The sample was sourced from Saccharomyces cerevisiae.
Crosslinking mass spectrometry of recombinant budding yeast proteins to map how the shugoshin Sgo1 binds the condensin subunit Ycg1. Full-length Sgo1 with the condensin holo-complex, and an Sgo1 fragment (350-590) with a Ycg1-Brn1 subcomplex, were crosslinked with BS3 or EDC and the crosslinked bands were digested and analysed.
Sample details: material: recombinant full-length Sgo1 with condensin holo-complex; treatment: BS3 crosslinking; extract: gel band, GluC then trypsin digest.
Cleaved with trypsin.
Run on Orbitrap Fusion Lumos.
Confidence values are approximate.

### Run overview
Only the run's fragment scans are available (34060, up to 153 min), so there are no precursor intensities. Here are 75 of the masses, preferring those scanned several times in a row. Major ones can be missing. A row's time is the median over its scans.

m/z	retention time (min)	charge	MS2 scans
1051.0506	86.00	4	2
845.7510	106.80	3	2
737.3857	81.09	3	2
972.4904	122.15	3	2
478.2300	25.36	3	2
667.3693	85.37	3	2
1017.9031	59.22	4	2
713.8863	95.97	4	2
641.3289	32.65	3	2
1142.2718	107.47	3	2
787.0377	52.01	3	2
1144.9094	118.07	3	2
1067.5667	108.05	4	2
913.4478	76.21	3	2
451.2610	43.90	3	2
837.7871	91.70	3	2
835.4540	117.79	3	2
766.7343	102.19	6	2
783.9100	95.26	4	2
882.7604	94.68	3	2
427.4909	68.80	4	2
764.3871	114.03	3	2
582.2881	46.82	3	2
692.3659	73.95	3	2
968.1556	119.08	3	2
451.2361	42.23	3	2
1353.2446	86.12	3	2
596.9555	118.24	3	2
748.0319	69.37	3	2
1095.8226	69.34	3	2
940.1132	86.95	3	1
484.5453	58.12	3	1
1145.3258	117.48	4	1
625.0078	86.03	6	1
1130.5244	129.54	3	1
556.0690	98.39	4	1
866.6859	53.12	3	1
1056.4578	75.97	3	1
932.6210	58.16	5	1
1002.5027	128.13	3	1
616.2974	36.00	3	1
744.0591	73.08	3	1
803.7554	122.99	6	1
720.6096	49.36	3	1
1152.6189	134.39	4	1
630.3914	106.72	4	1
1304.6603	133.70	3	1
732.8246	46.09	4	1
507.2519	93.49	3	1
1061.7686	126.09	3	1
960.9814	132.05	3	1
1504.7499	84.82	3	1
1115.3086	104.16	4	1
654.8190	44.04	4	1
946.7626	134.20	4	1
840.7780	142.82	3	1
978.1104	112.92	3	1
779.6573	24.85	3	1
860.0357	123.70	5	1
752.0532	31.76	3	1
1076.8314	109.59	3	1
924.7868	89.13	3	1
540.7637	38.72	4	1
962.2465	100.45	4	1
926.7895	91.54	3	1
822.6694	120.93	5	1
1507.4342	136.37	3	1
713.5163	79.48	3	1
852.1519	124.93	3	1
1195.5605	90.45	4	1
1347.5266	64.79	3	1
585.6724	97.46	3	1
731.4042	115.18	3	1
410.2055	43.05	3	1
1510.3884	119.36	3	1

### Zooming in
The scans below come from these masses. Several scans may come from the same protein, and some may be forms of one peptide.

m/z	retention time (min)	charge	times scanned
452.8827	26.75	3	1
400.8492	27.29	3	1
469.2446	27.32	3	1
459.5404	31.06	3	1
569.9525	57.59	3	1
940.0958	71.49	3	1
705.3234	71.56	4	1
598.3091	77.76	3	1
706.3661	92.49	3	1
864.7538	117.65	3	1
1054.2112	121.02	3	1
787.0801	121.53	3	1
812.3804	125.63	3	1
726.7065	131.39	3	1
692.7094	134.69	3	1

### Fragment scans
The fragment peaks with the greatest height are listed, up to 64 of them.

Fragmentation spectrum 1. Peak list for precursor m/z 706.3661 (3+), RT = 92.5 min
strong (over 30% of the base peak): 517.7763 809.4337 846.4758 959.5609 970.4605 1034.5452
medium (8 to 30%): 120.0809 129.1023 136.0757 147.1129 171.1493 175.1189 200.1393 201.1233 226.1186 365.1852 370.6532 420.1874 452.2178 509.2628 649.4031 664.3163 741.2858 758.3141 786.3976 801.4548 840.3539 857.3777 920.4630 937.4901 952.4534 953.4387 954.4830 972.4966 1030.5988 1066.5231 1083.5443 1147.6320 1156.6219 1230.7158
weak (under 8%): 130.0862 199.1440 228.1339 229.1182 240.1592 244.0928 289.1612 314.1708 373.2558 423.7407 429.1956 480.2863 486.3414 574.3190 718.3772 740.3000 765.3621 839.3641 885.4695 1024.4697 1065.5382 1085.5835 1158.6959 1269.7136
Best candidate: QFETHDVILPQC[Carbamidomethyl]YIVVR
Conf.: confident, 99%
Close rivals: -
Source protein: tRNA(His) guanylyltransferase (THG1, P53215)
Annotated peaks:
mz,ion
1034.5452,y8
809.4337,y6
517.7763,y8++
970.4605,b8
857.3777,b7
937.4901,y7
840.3539,b7-NH3
953.4387,b8-NH3
649.4031,y5
1083.5443,b9
175.1189,y1
420.1874,b7-H2O++
171.1493,internal VV-CO
120.0809,imm F
136.0757,imm Y
226.1186,internal PQ
741.2858,b6-NH3
1066.5231,b9-NH3
952.4534,b8-H2O
1147.6320,y9
509.2628,y8-NH3++
370.6532,b6-H2O++
920.4630,y7-NH3
758.3141,b6
486.3414,y4
839.3641,b7-H2O
740.3000,b6-H2O
199.1440,internal VV
373.2558,y3
1065.5382,b9-H2O
574.3190,y9++
429.1956,b7++

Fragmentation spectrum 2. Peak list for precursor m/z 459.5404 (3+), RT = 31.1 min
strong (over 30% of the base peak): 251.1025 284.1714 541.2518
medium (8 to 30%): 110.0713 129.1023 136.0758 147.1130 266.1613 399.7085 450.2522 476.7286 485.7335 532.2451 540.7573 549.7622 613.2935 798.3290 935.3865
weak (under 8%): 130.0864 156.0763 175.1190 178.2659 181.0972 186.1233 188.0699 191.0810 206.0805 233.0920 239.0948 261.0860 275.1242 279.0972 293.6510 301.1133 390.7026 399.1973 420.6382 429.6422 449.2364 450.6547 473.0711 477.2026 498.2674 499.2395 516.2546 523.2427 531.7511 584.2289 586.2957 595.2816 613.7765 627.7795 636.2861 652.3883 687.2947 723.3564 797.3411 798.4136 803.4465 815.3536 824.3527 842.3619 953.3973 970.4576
Best candidate: DYQGDGKDVDHK
Conf.: confident, 99%
Close rivals: -
Source protein: Glycerol-3-phosphate dehydrogenase [NAD(+)] 2, mitochondrial (GPD2, P41911)
Annotated peaks:
mz,ion
251.1025,a2
541.2518,y10-NH3++
284.1714,y2
540.7573,y10-H2O++
485.7335,y9++
129.1023,y1-H2O
136.0758,imm Y
613.2935,y5
549.7622,y10++
476.7286,y9-H2O++
110.0713,imm H
399.7085,y7++
266.1613,y2-H2O
147.1130,y1
279.0972,b2
390.7026,y7-H2O++
498.2674,y4
130.0864,y1-NH3
399.1973,y3
595.2816,y5-H2O
970.4576,y9
798.4136,y7
186.1233,internal GK
301.1133,internal QGD
261.0860,b2-H2O

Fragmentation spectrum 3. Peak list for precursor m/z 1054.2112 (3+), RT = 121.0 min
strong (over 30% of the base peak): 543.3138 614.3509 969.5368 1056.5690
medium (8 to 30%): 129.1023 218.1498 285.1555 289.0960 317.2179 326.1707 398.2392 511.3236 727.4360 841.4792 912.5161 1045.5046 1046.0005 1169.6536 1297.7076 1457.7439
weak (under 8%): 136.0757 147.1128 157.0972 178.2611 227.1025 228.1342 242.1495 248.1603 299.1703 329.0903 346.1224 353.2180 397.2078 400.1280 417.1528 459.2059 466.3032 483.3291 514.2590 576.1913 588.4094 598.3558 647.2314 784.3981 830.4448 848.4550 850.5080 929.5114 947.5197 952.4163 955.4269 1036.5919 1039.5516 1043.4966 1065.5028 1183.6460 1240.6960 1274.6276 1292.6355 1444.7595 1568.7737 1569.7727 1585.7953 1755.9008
Best candidate: GVQLLSSYVTDELGIQC[Carbamidomethyl]GALSGANLAPEVAK
Conf.: confident, 99%
Close rivals: -
Source protein: Glycerol-3-phosphate dehydrogenase [NAD(+)] 2, mitochondrial (GPD2, P41911)
Annotated peaks:
mz,ion
543.3138,y5
1056.5690,y11
969.5368,y10
614.3509,y6
285.1555,b3
1169.6536,y12
398.2392,b4
1297.7076,y14
841.4792,y8
1457.7439,y15
289.0960,internal QC[Carbamidomethyl]
912.5161,y9
511.3236,b5
727.4360,y7
218.1498,y2
317.2179,y3
129.1023,a2
326.1707,internal PEV
397.2078,internal APEV
830.4448,b8-H2O
227.1025,internal PE
1585.7953,y16
598.3558,b6
136.0757,imm Y
947.5197,b9
242.1495,internal QL
483.3291,a5
1240.6960,y13
147.1128,y1
459.2059,internal TDEL
1292.6355,b12
929.5114,b9-H2O
784.3981,y16-H2O++
1755.9008,y18
1569.7727,y16-NH3 M+1
1568.7737,y16-NH3
1039.5516,y11-NH3
157.0972,b2
228.1342,internal VQ
346.1224,internal TDE
848.4550,b8
417.1528,internal QC[Carbamidomethyl]GA
299.1703,internal GIQ
1274.6276,b12-H2O

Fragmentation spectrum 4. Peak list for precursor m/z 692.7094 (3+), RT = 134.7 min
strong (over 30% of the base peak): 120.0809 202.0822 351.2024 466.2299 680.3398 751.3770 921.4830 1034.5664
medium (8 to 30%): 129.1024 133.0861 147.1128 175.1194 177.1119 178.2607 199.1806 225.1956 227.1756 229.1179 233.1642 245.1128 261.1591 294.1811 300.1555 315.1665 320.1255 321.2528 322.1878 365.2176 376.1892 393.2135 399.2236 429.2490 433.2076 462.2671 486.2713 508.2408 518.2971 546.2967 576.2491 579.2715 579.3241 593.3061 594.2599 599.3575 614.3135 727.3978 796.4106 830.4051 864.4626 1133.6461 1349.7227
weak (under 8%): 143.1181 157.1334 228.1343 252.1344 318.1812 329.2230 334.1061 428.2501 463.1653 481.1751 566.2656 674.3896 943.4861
Best candidate: RKHM[Oxidation]VFIGGAVLASIM[Oxidation]ADK
Conf.: unlikely, 35%
Close rivals: none of these [likely, 65%]
Source protein: Actin-related protein 2 (ARP2, P32381), if the peptide is right
Annotated peaks:
mz,ion
751.3770,y7
680.3398,y6
1034.5664,y10
120.0809,imm F
315.1665,y3-H2O
593.3061,y5
864.4626,y8
245.1128,y2-NH3
399.2236,b6-H2O++
546.2967,y11++
376.1892,y7++
129.1024,y1-H2O
147.1128,y1

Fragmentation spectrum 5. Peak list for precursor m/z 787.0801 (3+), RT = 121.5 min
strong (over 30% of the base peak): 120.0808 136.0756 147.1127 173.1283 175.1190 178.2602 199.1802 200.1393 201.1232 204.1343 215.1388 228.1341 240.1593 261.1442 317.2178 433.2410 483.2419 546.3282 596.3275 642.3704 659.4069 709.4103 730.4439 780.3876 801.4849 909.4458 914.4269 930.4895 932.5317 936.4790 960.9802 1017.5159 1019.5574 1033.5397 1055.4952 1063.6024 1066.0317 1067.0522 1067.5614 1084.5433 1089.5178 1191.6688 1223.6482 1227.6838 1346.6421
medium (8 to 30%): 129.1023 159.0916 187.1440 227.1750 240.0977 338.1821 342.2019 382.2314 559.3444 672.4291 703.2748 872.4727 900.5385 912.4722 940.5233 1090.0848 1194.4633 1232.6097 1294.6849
Best candidate: IINLGEGDNEIQYDILGLEIK
Conf.: probable, 90%
Close rivals: -
Source protein: Transposon Ty1-DR1 Gag-Pol polyprotein (TY1B-DR1, Q03855) (or a close relative)
Annotated peaks:
mz,ion
199.1802,a2
136.0756,imm Y
1063.6024,y9
1055.4952,b10
147.1127,y1
1191.6688,y10
129.1023,y1-H2O
227.1750,b2
672.4291,y6
900.5385,y8
559.3444,y5

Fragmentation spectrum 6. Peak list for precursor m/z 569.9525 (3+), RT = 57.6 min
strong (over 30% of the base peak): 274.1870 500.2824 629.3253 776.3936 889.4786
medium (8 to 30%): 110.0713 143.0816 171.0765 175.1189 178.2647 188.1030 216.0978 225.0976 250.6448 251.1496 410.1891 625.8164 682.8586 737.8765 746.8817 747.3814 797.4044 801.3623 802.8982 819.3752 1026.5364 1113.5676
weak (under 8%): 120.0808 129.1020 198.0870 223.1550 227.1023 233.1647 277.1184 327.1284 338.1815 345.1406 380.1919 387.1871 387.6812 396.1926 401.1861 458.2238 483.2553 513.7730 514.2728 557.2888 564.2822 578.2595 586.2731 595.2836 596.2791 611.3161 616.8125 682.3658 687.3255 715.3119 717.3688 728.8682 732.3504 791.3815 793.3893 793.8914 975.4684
Best candidate: NTELHSHIFEPEVR
Conf.: confident, 99%
Close rivals: -
Source protein: Glycerol-3-phosphate dehydrogenase [NAD(+)] 2, mitochondrial (GPD2, P41911)
Annotated peaks:
mz,ion
776.3936,y6
500.2824,y4
274.1870,y2
889.4786,y7
629.3253,y5
1113.5676,y9
1026.5364,y8
216.0978,b2
625.8164,y10++
747.3814,y12++ M+1
188.1030,a2
819.3752,b7
746.8817,y12++
175.1189,y1
110.0713,imm H
225.0976,internal HS
737.8765,y12-H2O++
251.1496,internal LH
250.6448,y4++
801.3623,b7-H2O
797.4044,y13++
410.1891,b7++
616.8125,y10-H2O++
120.0808,imm F
682.3658,y11++
338.1815,internal LHS
557.2888,y9++
327.1284,b3-H2O
380.1919,internal ELH
483.2553,y4-NH3
514.2728,y8++ M+1
513.7730,y8++
458.2238,b4
198.0870,b2-H2O
223.1550,internal LH-CO
564.2822,parent-NH3+++
595.2836,b5
277.1184,internal FE
611.3161,y5-H2O
227.1023,internal EP
345.1406,b3
596.2791,b10-NH3++
791.3815,a7
401.1861,b7-H2O++
578.2595,b5-NH3

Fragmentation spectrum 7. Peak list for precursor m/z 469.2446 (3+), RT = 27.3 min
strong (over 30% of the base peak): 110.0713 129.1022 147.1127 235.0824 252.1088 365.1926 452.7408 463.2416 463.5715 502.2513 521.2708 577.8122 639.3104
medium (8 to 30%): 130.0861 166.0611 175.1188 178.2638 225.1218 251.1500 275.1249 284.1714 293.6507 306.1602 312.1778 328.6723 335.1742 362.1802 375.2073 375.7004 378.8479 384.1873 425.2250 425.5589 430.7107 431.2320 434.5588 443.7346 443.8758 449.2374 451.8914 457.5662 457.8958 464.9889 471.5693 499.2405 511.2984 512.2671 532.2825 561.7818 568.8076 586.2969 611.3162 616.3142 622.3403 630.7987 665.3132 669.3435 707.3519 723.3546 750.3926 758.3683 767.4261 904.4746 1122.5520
Best candidate: NHIHHQQGLGHK
Conf.: confident, 99%
Close rivals: -
Source protein: Phospholipid:diacylglycerol acyltransferase (LRO1, P40345)
Annotated peaks:
mz,ion
110.0713,imm H
252.1088,b2
463.5715,parent-NH3+++
521.2708,y9++
452.7408,y8++
639.3104,b5
235.0824,b2-NH3
502.2513,b4
365.1926,b3
147.1127,y1
577.8122,y10++
463.2416,parent-H2O+++
129.1022,y1-H2O
904.4746,y8
511.2984,y5
130.0861,y1-NH3
251.1500,internal HI
275.1249,internal HH
384.1873,b6++
1122.5520,b10
431.2320,y11+++
561.7818,b10++
750.3926,y7-NH3
375.7004,y7-NH3++
611.3162,a5
284.1714,y2

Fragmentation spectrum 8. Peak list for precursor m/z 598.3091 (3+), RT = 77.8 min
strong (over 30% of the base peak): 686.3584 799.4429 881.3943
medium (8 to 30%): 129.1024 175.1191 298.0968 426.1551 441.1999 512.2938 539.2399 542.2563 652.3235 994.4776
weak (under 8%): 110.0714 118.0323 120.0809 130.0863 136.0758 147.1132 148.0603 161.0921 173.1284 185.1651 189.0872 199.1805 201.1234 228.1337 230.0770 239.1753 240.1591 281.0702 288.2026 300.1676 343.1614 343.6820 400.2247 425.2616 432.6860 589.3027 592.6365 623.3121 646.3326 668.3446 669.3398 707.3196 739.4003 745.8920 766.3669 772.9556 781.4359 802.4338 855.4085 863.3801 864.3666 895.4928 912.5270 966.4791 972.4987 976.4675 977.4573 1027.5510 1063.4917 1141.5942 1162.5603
Best candidate: unknown

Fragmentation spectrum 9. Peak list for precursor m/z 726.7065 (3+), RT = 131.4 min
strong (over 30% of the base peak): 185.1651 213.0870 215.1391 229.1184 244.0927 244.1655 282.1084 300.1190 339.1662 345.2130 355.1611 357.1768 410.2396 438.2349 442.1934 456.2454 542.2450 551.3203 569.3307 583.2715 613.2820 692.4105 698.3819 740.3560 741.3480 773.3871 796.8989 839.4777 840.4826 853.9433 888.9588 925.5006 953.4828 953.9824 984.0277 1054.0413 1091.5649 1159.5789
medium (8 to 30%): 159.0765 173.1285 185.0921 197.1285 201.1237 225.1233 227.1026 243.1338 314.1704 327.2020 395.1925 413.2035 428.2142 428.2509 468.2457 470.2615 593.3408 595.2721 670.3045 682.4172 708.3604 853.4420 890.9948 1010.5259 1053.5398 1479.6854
Best candidate: no peptide assigned
Seems to contain ions of: ELNVIIDQLAVSPEQIDASPDSLEALIDLC[Carbamidomethyl]HDFPHLTPK, charge 6, m/z 726.37; its peaks: b2 243.1338, y2 244.1655, y3 345.2130, b3 357.1768, b4 456.2454, b5 569.3307, b6 682.4172, y6 692.4105, y7 839.4777, b8 925.5006, y9 1091.5649

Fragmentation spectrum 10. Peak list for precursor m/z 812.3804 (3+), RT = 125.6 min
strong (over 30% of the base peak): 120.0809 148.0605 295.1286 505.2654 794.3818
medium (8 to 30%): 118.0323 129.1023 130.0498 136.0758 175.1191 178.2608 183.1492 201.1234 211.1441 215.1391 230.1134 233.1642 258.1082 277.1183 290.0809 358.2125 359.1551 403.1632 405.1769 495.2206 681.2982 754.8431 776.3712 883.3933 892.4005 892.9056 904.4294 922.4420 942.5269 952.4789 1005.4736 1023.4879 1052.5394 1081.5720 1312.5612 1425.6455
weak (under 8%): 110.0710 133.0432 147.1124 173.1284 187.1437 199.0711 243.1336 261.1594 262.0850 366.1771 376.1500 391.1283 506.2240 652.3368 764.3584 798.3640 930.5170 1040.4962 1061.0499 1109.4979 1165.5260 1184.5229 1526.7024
Best candidate: EVHEWLQTC[Carbamidomethyl]ELTQEFPLFE
Conf.: confident, 99%
Close rivals: -
Source protein: Glycerol-3-phosphate dehydrogenase [NAD(+)] 2, mitochondrial (GPD2, P41911)
Annotated peaks:
mz,ion
120.0809,imm F
295.1286,y2
505.2654,y4
148.0605,y1
794.3818,b6
922.4420,b7
183.1492,internal PL-CO
211.1441,internal PL
358.2125,internal FPL
681.2982,b5
230.1134,internal QT
495.2206,b4
1023.4879,b8
1312.5612,b10
1425.6455,b11
883.3933,b14-H2O++
258.1082,internal QE
892.9056,b14++ M+1
1005.4736,b8-H2O
359.1551,internal TQE
892.4005,b14++
215.1391,internal LT
130.0498,y1-H2O
201.1234,a2
405.1769,internal QEF
290.0809,internal C[Carbamidomethyl]E
904.4294,b7-H2O
403.1632,internal C[Carbamidomethyl]EL
233.1642,internal LF-CO
776.3712,b6-H2O
277.1183,y2-H2O
754.8431,b12-H2O++
506.2240,internal TQEF
652.3368,y5
133.0432,imm C(cam)
366.1771,b3
261.1594,internal LF
391.1283,internal TC[Carbamidomethyl]E
110.0710,imm H
1526.7024,b12
187.1437,internal LT-CO
243.1336,internal EL
262.0850,internal TC[Carbamidomethyl]

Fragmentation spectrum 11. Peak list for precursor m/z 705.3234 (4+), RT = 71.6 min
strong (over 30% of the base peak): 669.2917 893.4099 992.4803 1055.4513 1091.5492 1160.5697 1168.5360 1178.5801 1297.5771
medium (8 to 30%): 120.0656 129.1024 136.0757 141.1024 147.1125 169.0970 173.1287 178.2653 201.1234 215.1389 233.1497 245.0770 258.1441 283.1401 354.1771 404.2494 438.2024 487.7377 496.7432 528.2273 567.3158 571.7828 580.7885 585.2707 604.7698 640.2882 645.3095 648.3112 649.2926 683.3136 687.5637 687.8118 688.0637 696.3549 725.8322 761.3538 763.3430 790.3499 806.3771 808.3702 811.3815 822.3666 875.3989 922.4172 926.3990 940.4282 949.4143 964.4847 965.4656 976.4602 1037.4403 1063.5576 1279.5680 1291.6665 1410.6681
Best candidate: APGQPGHYIDQDELEIDEDEYKEK
Conf.: confident, 99%
Close rivals: -
Source protein: Transposon Ty1-DR1 Gag-Pol polyprotein (TY1B-DR1, Q03855) (or a close relative)
Annotated peaks:
mz,ion
1055.4513,y8
1168.5360,y9
1297.5771,y10
940.4282,y7
811.3815,y6
640.2882,b12++
136.0757,imm Y
283.1401,internal PGQ
696.3549,y5
687.8118,y23++++ M+1
141.1024,a2
354.1771,b4
649.2926,y10++
169.0970,b2
567.3158,y4
822.3666,y20+++
683.3136,internal PGHYID
528.2273,y8++
258.1441,y2-H2O
688.0637,y23++++ M+2
1279.5680,b12
129.1024,y1-H2O
761.3538,b14++
687.5637,y23++++
404.2494,y3
922.4172,y7-H2O
645.3095,b7
949.4143,y15++
808.3702,b8
1037.4403,y8-H2O
147.1125,y1
1410.6681,y11

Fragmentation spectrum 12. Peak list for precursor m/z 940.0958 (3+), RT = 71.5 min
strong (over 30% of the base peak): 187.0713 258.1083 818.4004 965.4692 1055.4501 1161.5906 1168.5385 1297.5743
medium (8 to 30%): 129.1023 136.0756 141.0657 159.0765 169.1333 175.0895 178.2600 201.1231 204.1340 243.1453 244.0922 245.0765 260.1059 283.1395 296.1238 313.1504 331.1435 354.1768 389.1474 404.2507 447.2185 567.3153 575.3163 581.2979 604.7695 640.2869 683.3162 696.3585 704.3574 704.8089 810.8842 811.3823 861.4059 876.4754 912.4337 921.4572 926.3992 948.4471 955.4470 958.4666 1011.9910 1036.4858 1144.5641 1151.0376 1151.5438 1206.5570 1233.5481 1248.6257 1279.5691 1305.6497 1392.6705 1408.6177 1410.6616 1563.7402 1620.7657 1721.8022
Same neutral mass as scan 11, in a different charge state and at about the same time. The peaks in common include that scan's y3, y4, y5, y6, y8, y9, y10 and y11.
Best candidate: APGQPGHYIDQDELEIDEDEYKEK
Conf.: confident, 99%
Close rivals: -
Source protein: Transposon Ty1-DR1 Gag-Pol polyprotein (TY1B-DR1, Q03855) (or a close relative)
Annotated peaks:
mz,ion
1055.4501,y8
1168.5385,y9
1297.5743,y10
129.1023,y1-H2O
354.1768,b4
640.2869,b12++
811.3823,y6
283.1395,internal PGQ
704.8089,b13++
404.2507,y3
1279.5691,b12
1410.6616,y11
567.3153,y4
683.3162,internal PGHYID
1408.6177,b13
921.4572,b9
1036.4858,b10
696.3585,y5
136.0756,imm Y

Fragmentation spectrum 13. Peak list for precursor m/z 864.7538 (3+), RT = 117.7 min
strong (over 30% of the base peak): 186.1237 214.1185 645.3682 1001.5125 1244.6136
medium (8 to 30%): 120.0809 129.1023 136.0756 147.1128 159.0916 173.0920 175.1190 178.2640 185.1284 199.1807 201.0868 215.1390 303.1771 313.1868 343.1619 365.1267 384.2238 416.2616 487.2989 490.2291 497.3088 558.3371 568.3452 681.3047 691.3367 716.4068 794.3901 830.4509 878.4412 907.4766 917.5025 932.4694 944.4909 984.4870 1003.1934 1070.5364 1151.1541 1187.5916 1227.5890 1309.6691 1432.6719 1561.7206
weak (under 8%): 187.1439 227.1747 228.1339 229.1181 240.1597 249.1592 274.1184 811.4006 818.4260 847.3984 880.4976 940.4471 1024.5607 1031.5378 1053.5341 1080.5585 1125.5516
Best candidate: NVVALAC[Carbamidomethyl]GFVEGMGWGNNASAAIQR
Conf.: confident, 99%
Close rivals: -
Source protein: Glycerol-3-phosphate dehydrogenase [NAD(+)] 2, mitochondrial (GPD2, P41911)
Annotated peaks:
mz,ion
1001.5125,y10
645.3682,y6
1244.6136,y12
186.1237,a2
214.1185,b2
944.4909,y9
716.4068,y7
313.1868,b3
159.0916,imm W
384.2238,b4
487.2989,y4
1187.5916,y11
830.4509,y8
175.1190,y1
558.3371,y5
416.2616,y3
303.1771,y2
1432.6719,y14
120.0809,imm F
984.4870,y10-NH3
568.3452,b6
1561.7206,y15
497.3088,b5
1227.5890,y12-NH3
932.4694,b9
185.1284,internal AL
365.1267,internal C[Carbamidomethyl]GF
1031.5378,b10
229.1181,internal VE

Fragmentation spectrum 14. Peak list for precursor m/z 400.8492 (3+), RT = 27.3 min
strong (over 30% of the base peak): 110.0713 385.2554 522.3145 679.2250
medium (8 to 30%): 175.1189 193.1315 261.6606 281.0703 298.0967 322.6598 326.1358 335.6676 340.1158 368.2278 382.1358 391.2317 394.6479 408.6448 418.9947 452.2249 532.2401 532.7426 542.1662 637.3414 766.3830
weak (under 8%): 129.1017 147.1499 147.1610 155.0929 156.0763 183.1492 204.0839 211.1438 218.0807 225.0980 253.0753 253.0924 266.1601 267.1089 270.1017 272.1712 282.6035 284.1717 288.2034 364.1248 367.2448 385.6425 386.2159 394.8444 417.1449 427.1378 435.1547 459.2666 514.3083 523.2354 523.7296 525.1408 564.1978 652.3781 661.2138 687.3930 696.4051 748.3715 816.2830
Best candidate: HC[Carbamidomethyl]HEDHPIR
Conf.: confident, 99%
Close rivals: -
Source protein: Glycerol-3-phosphate dehydrogenase [NAD(+)] 2, mitochondrial (GPD2, P41911)
Annotated peaks:
mz,ion
385.2554,y3
110.0713,imm H
522.3145,y4
679.2250,b5
175.1189,y1
298.0967,b2
452.2249,y7++
766.3830,y6
193.1315,y3++
340.1158,b5++
637.3414,y5
542.1662,internal C[Carbamidomethyl]HED
261.6606,y4++
368.2278,y3-NH3
532.7426,y8++ M+1
532.2401,y8++
382.1358,internal HED
408.6448,b6++
288.2034,y2
417.1449,b3-H2O
364.1248,internal HED-H2O
253.0924,internal DH
267.1089,internal HE
523.7296,y8-NH3++
183.1492,internal PI-CO
225.0980,internal DH-CO
394.8444,parent-H2O+++
367.2448,y3-H2O
270.1017,a2
427.1378,internal C[Carbamidomethyl]HE
282.6035,b4++
564.1978,b4
748.3715,y6-H2O
523.2354,y8-H2O++
661.2138,b5-H2O
435.1547,b3
218.0807,b3++
211.1438,internal PI
816.2830,b6

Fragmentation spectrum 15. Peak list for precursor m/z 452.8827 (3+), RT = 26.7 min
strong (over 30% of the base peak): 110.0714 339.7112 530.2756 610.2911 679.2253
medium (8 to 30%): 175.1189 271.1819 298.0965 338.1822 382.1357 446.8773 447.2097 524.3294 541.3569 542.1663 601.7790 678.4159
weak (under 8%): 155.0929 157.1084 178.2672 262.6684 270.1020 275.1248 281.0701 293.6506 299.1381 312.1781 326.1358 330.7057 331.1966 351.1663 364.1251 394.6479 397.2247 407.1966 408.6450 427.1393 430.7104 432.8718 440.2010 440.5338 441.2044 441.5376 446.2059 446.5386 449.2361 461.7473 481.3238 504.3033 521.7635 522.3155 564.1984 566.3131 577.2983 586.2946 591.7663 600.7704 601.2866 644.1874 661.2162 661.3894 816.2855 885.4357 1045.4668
Compared with scan 14, the neutral mass is about 156.10 Da heavier. Recurring here: that scan's b2, b4, b5, b6, b6++ and y1. Shifted by that mass, divided by the ion's charge: that scan's y3 to 541.3569 (y4 here), y3++ to 271.1819 (y4++ here), y4 to 678.4159 (y5 here), y4++ to 339.7112 (y5++ here), y7++ to 530.2756 (y8++ here).
Best candidate: HC[Carbamidomethyl]HEDHPIRR
Conf.: confident, 99%
Close rivals: -
Source protein: Glycerol-3-phosphate dehydrogenase [NAD(+)] 2, mitochondrial (GPD2, P41911)
Annotated peaks:
mz,ion
339.7112,y5++
610.2911,y9++
110.0714,imm H
679.2253,b5
530.2756,y8++
298.0965,b2
271.1819,y4++
175.1189,y1
541.3569,y4
542.1663,internal C[Carbamidomethyl]HED
678.4159,y5
382.1357,internal HED
447.2097,parent-NH3+++
601.7790,y9-NH3++
446.8773,parent-H2O+++
524.3294,y4-NH3
521.7635,y8-NH3++
504.3033,internal HPIR
816.2855,b6
364.1251,internal HED-H2O
407.1966,y9+++
270.1020,a2
564.1984,b4
331.1966,y5-NH3++
397.2247,y6++
408.6450,b6++
601.2866,y9-H2O++
461.7473,y7++
427.1393,internal C[Carbamidomethyl]HE
661.2162,b5-H2O
591.7663,b9++
661.3894,y5-NH3
157.1084,y1-H2O
262.6684,y4-NH3++

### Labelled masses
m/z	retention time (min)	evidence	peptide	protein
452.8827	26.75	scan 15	HC[Carbamidomethyl]HEDHPIRR	GPD2
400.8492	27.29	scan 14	HC[Carbamidomethyl]HEDHPIR	GPD2
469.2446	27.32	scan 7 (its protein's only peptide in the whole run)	NHIHHQQGLGHK	LRO1 (rests on one peptide)
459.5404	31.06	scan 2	DYQGDGKDVDHK	GPD2
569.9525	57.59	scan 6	NTELHSHIFEPEVR	GPD2
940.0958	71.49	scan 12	APGQPGHYIDQDELEIDEDEYKEK	TY1B-DR1 (or a close relative)
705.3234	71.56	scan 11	APGQPGHYIDQDELEIDEDEYKEK	TY1B-DR1 (or a close relative)
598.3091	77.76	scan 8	unknown	-
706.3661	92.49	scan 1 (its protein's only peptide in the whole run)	QFETHDVILPQC[Carbamidomethyl]YIVVR	THG1 (rests on one peptide)
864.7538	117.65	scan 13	NVVALAC[Carbamidomethyl]GFVEGMGWGNNASAAIQR	GPD2
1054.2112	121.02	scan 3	GVQLLSSYVTDELGIQC[Carbamidomethyl]GALSGANLAPEVAK	GPD2
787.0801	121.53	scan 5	IINLGEGDNEIQYDILGLEIK	TY1B-DR1 (or a close relative)
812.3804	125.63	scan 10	EVHEWLQTC[Carbamidomethyl]ELTQEFPLFE	GPD2
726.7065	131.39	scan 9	unknown	-
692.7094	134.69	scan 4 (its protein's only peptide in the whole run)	RKHM[Oxidation]VFIGGAVLASIM[Oxidation]ADK (only a guess)	ARP2, if the peptide is right (rests on one peptide)

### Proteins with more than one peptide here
- Scans 2, 3, 6, 10, 13, 14 and 15: 7 peptides of Glycerol-3-phosphate dehydrogenase [NAD(+)] 2, mitochondrial (GPD2, P41911). These scans cover residues 60-69, 105-118, 209-239, 254-265, 295-319 and 395-413 of its 440 residues.
- Scans 5, 11 and 12: 2 peptides of Transposon Ty1-DR1 Gag-Pol polyprotein (TY1B-DR1, Q03855). These scans cover residues 1454-1474 and 1509-1532 of its 1755 residues. Each could also come from a close relative.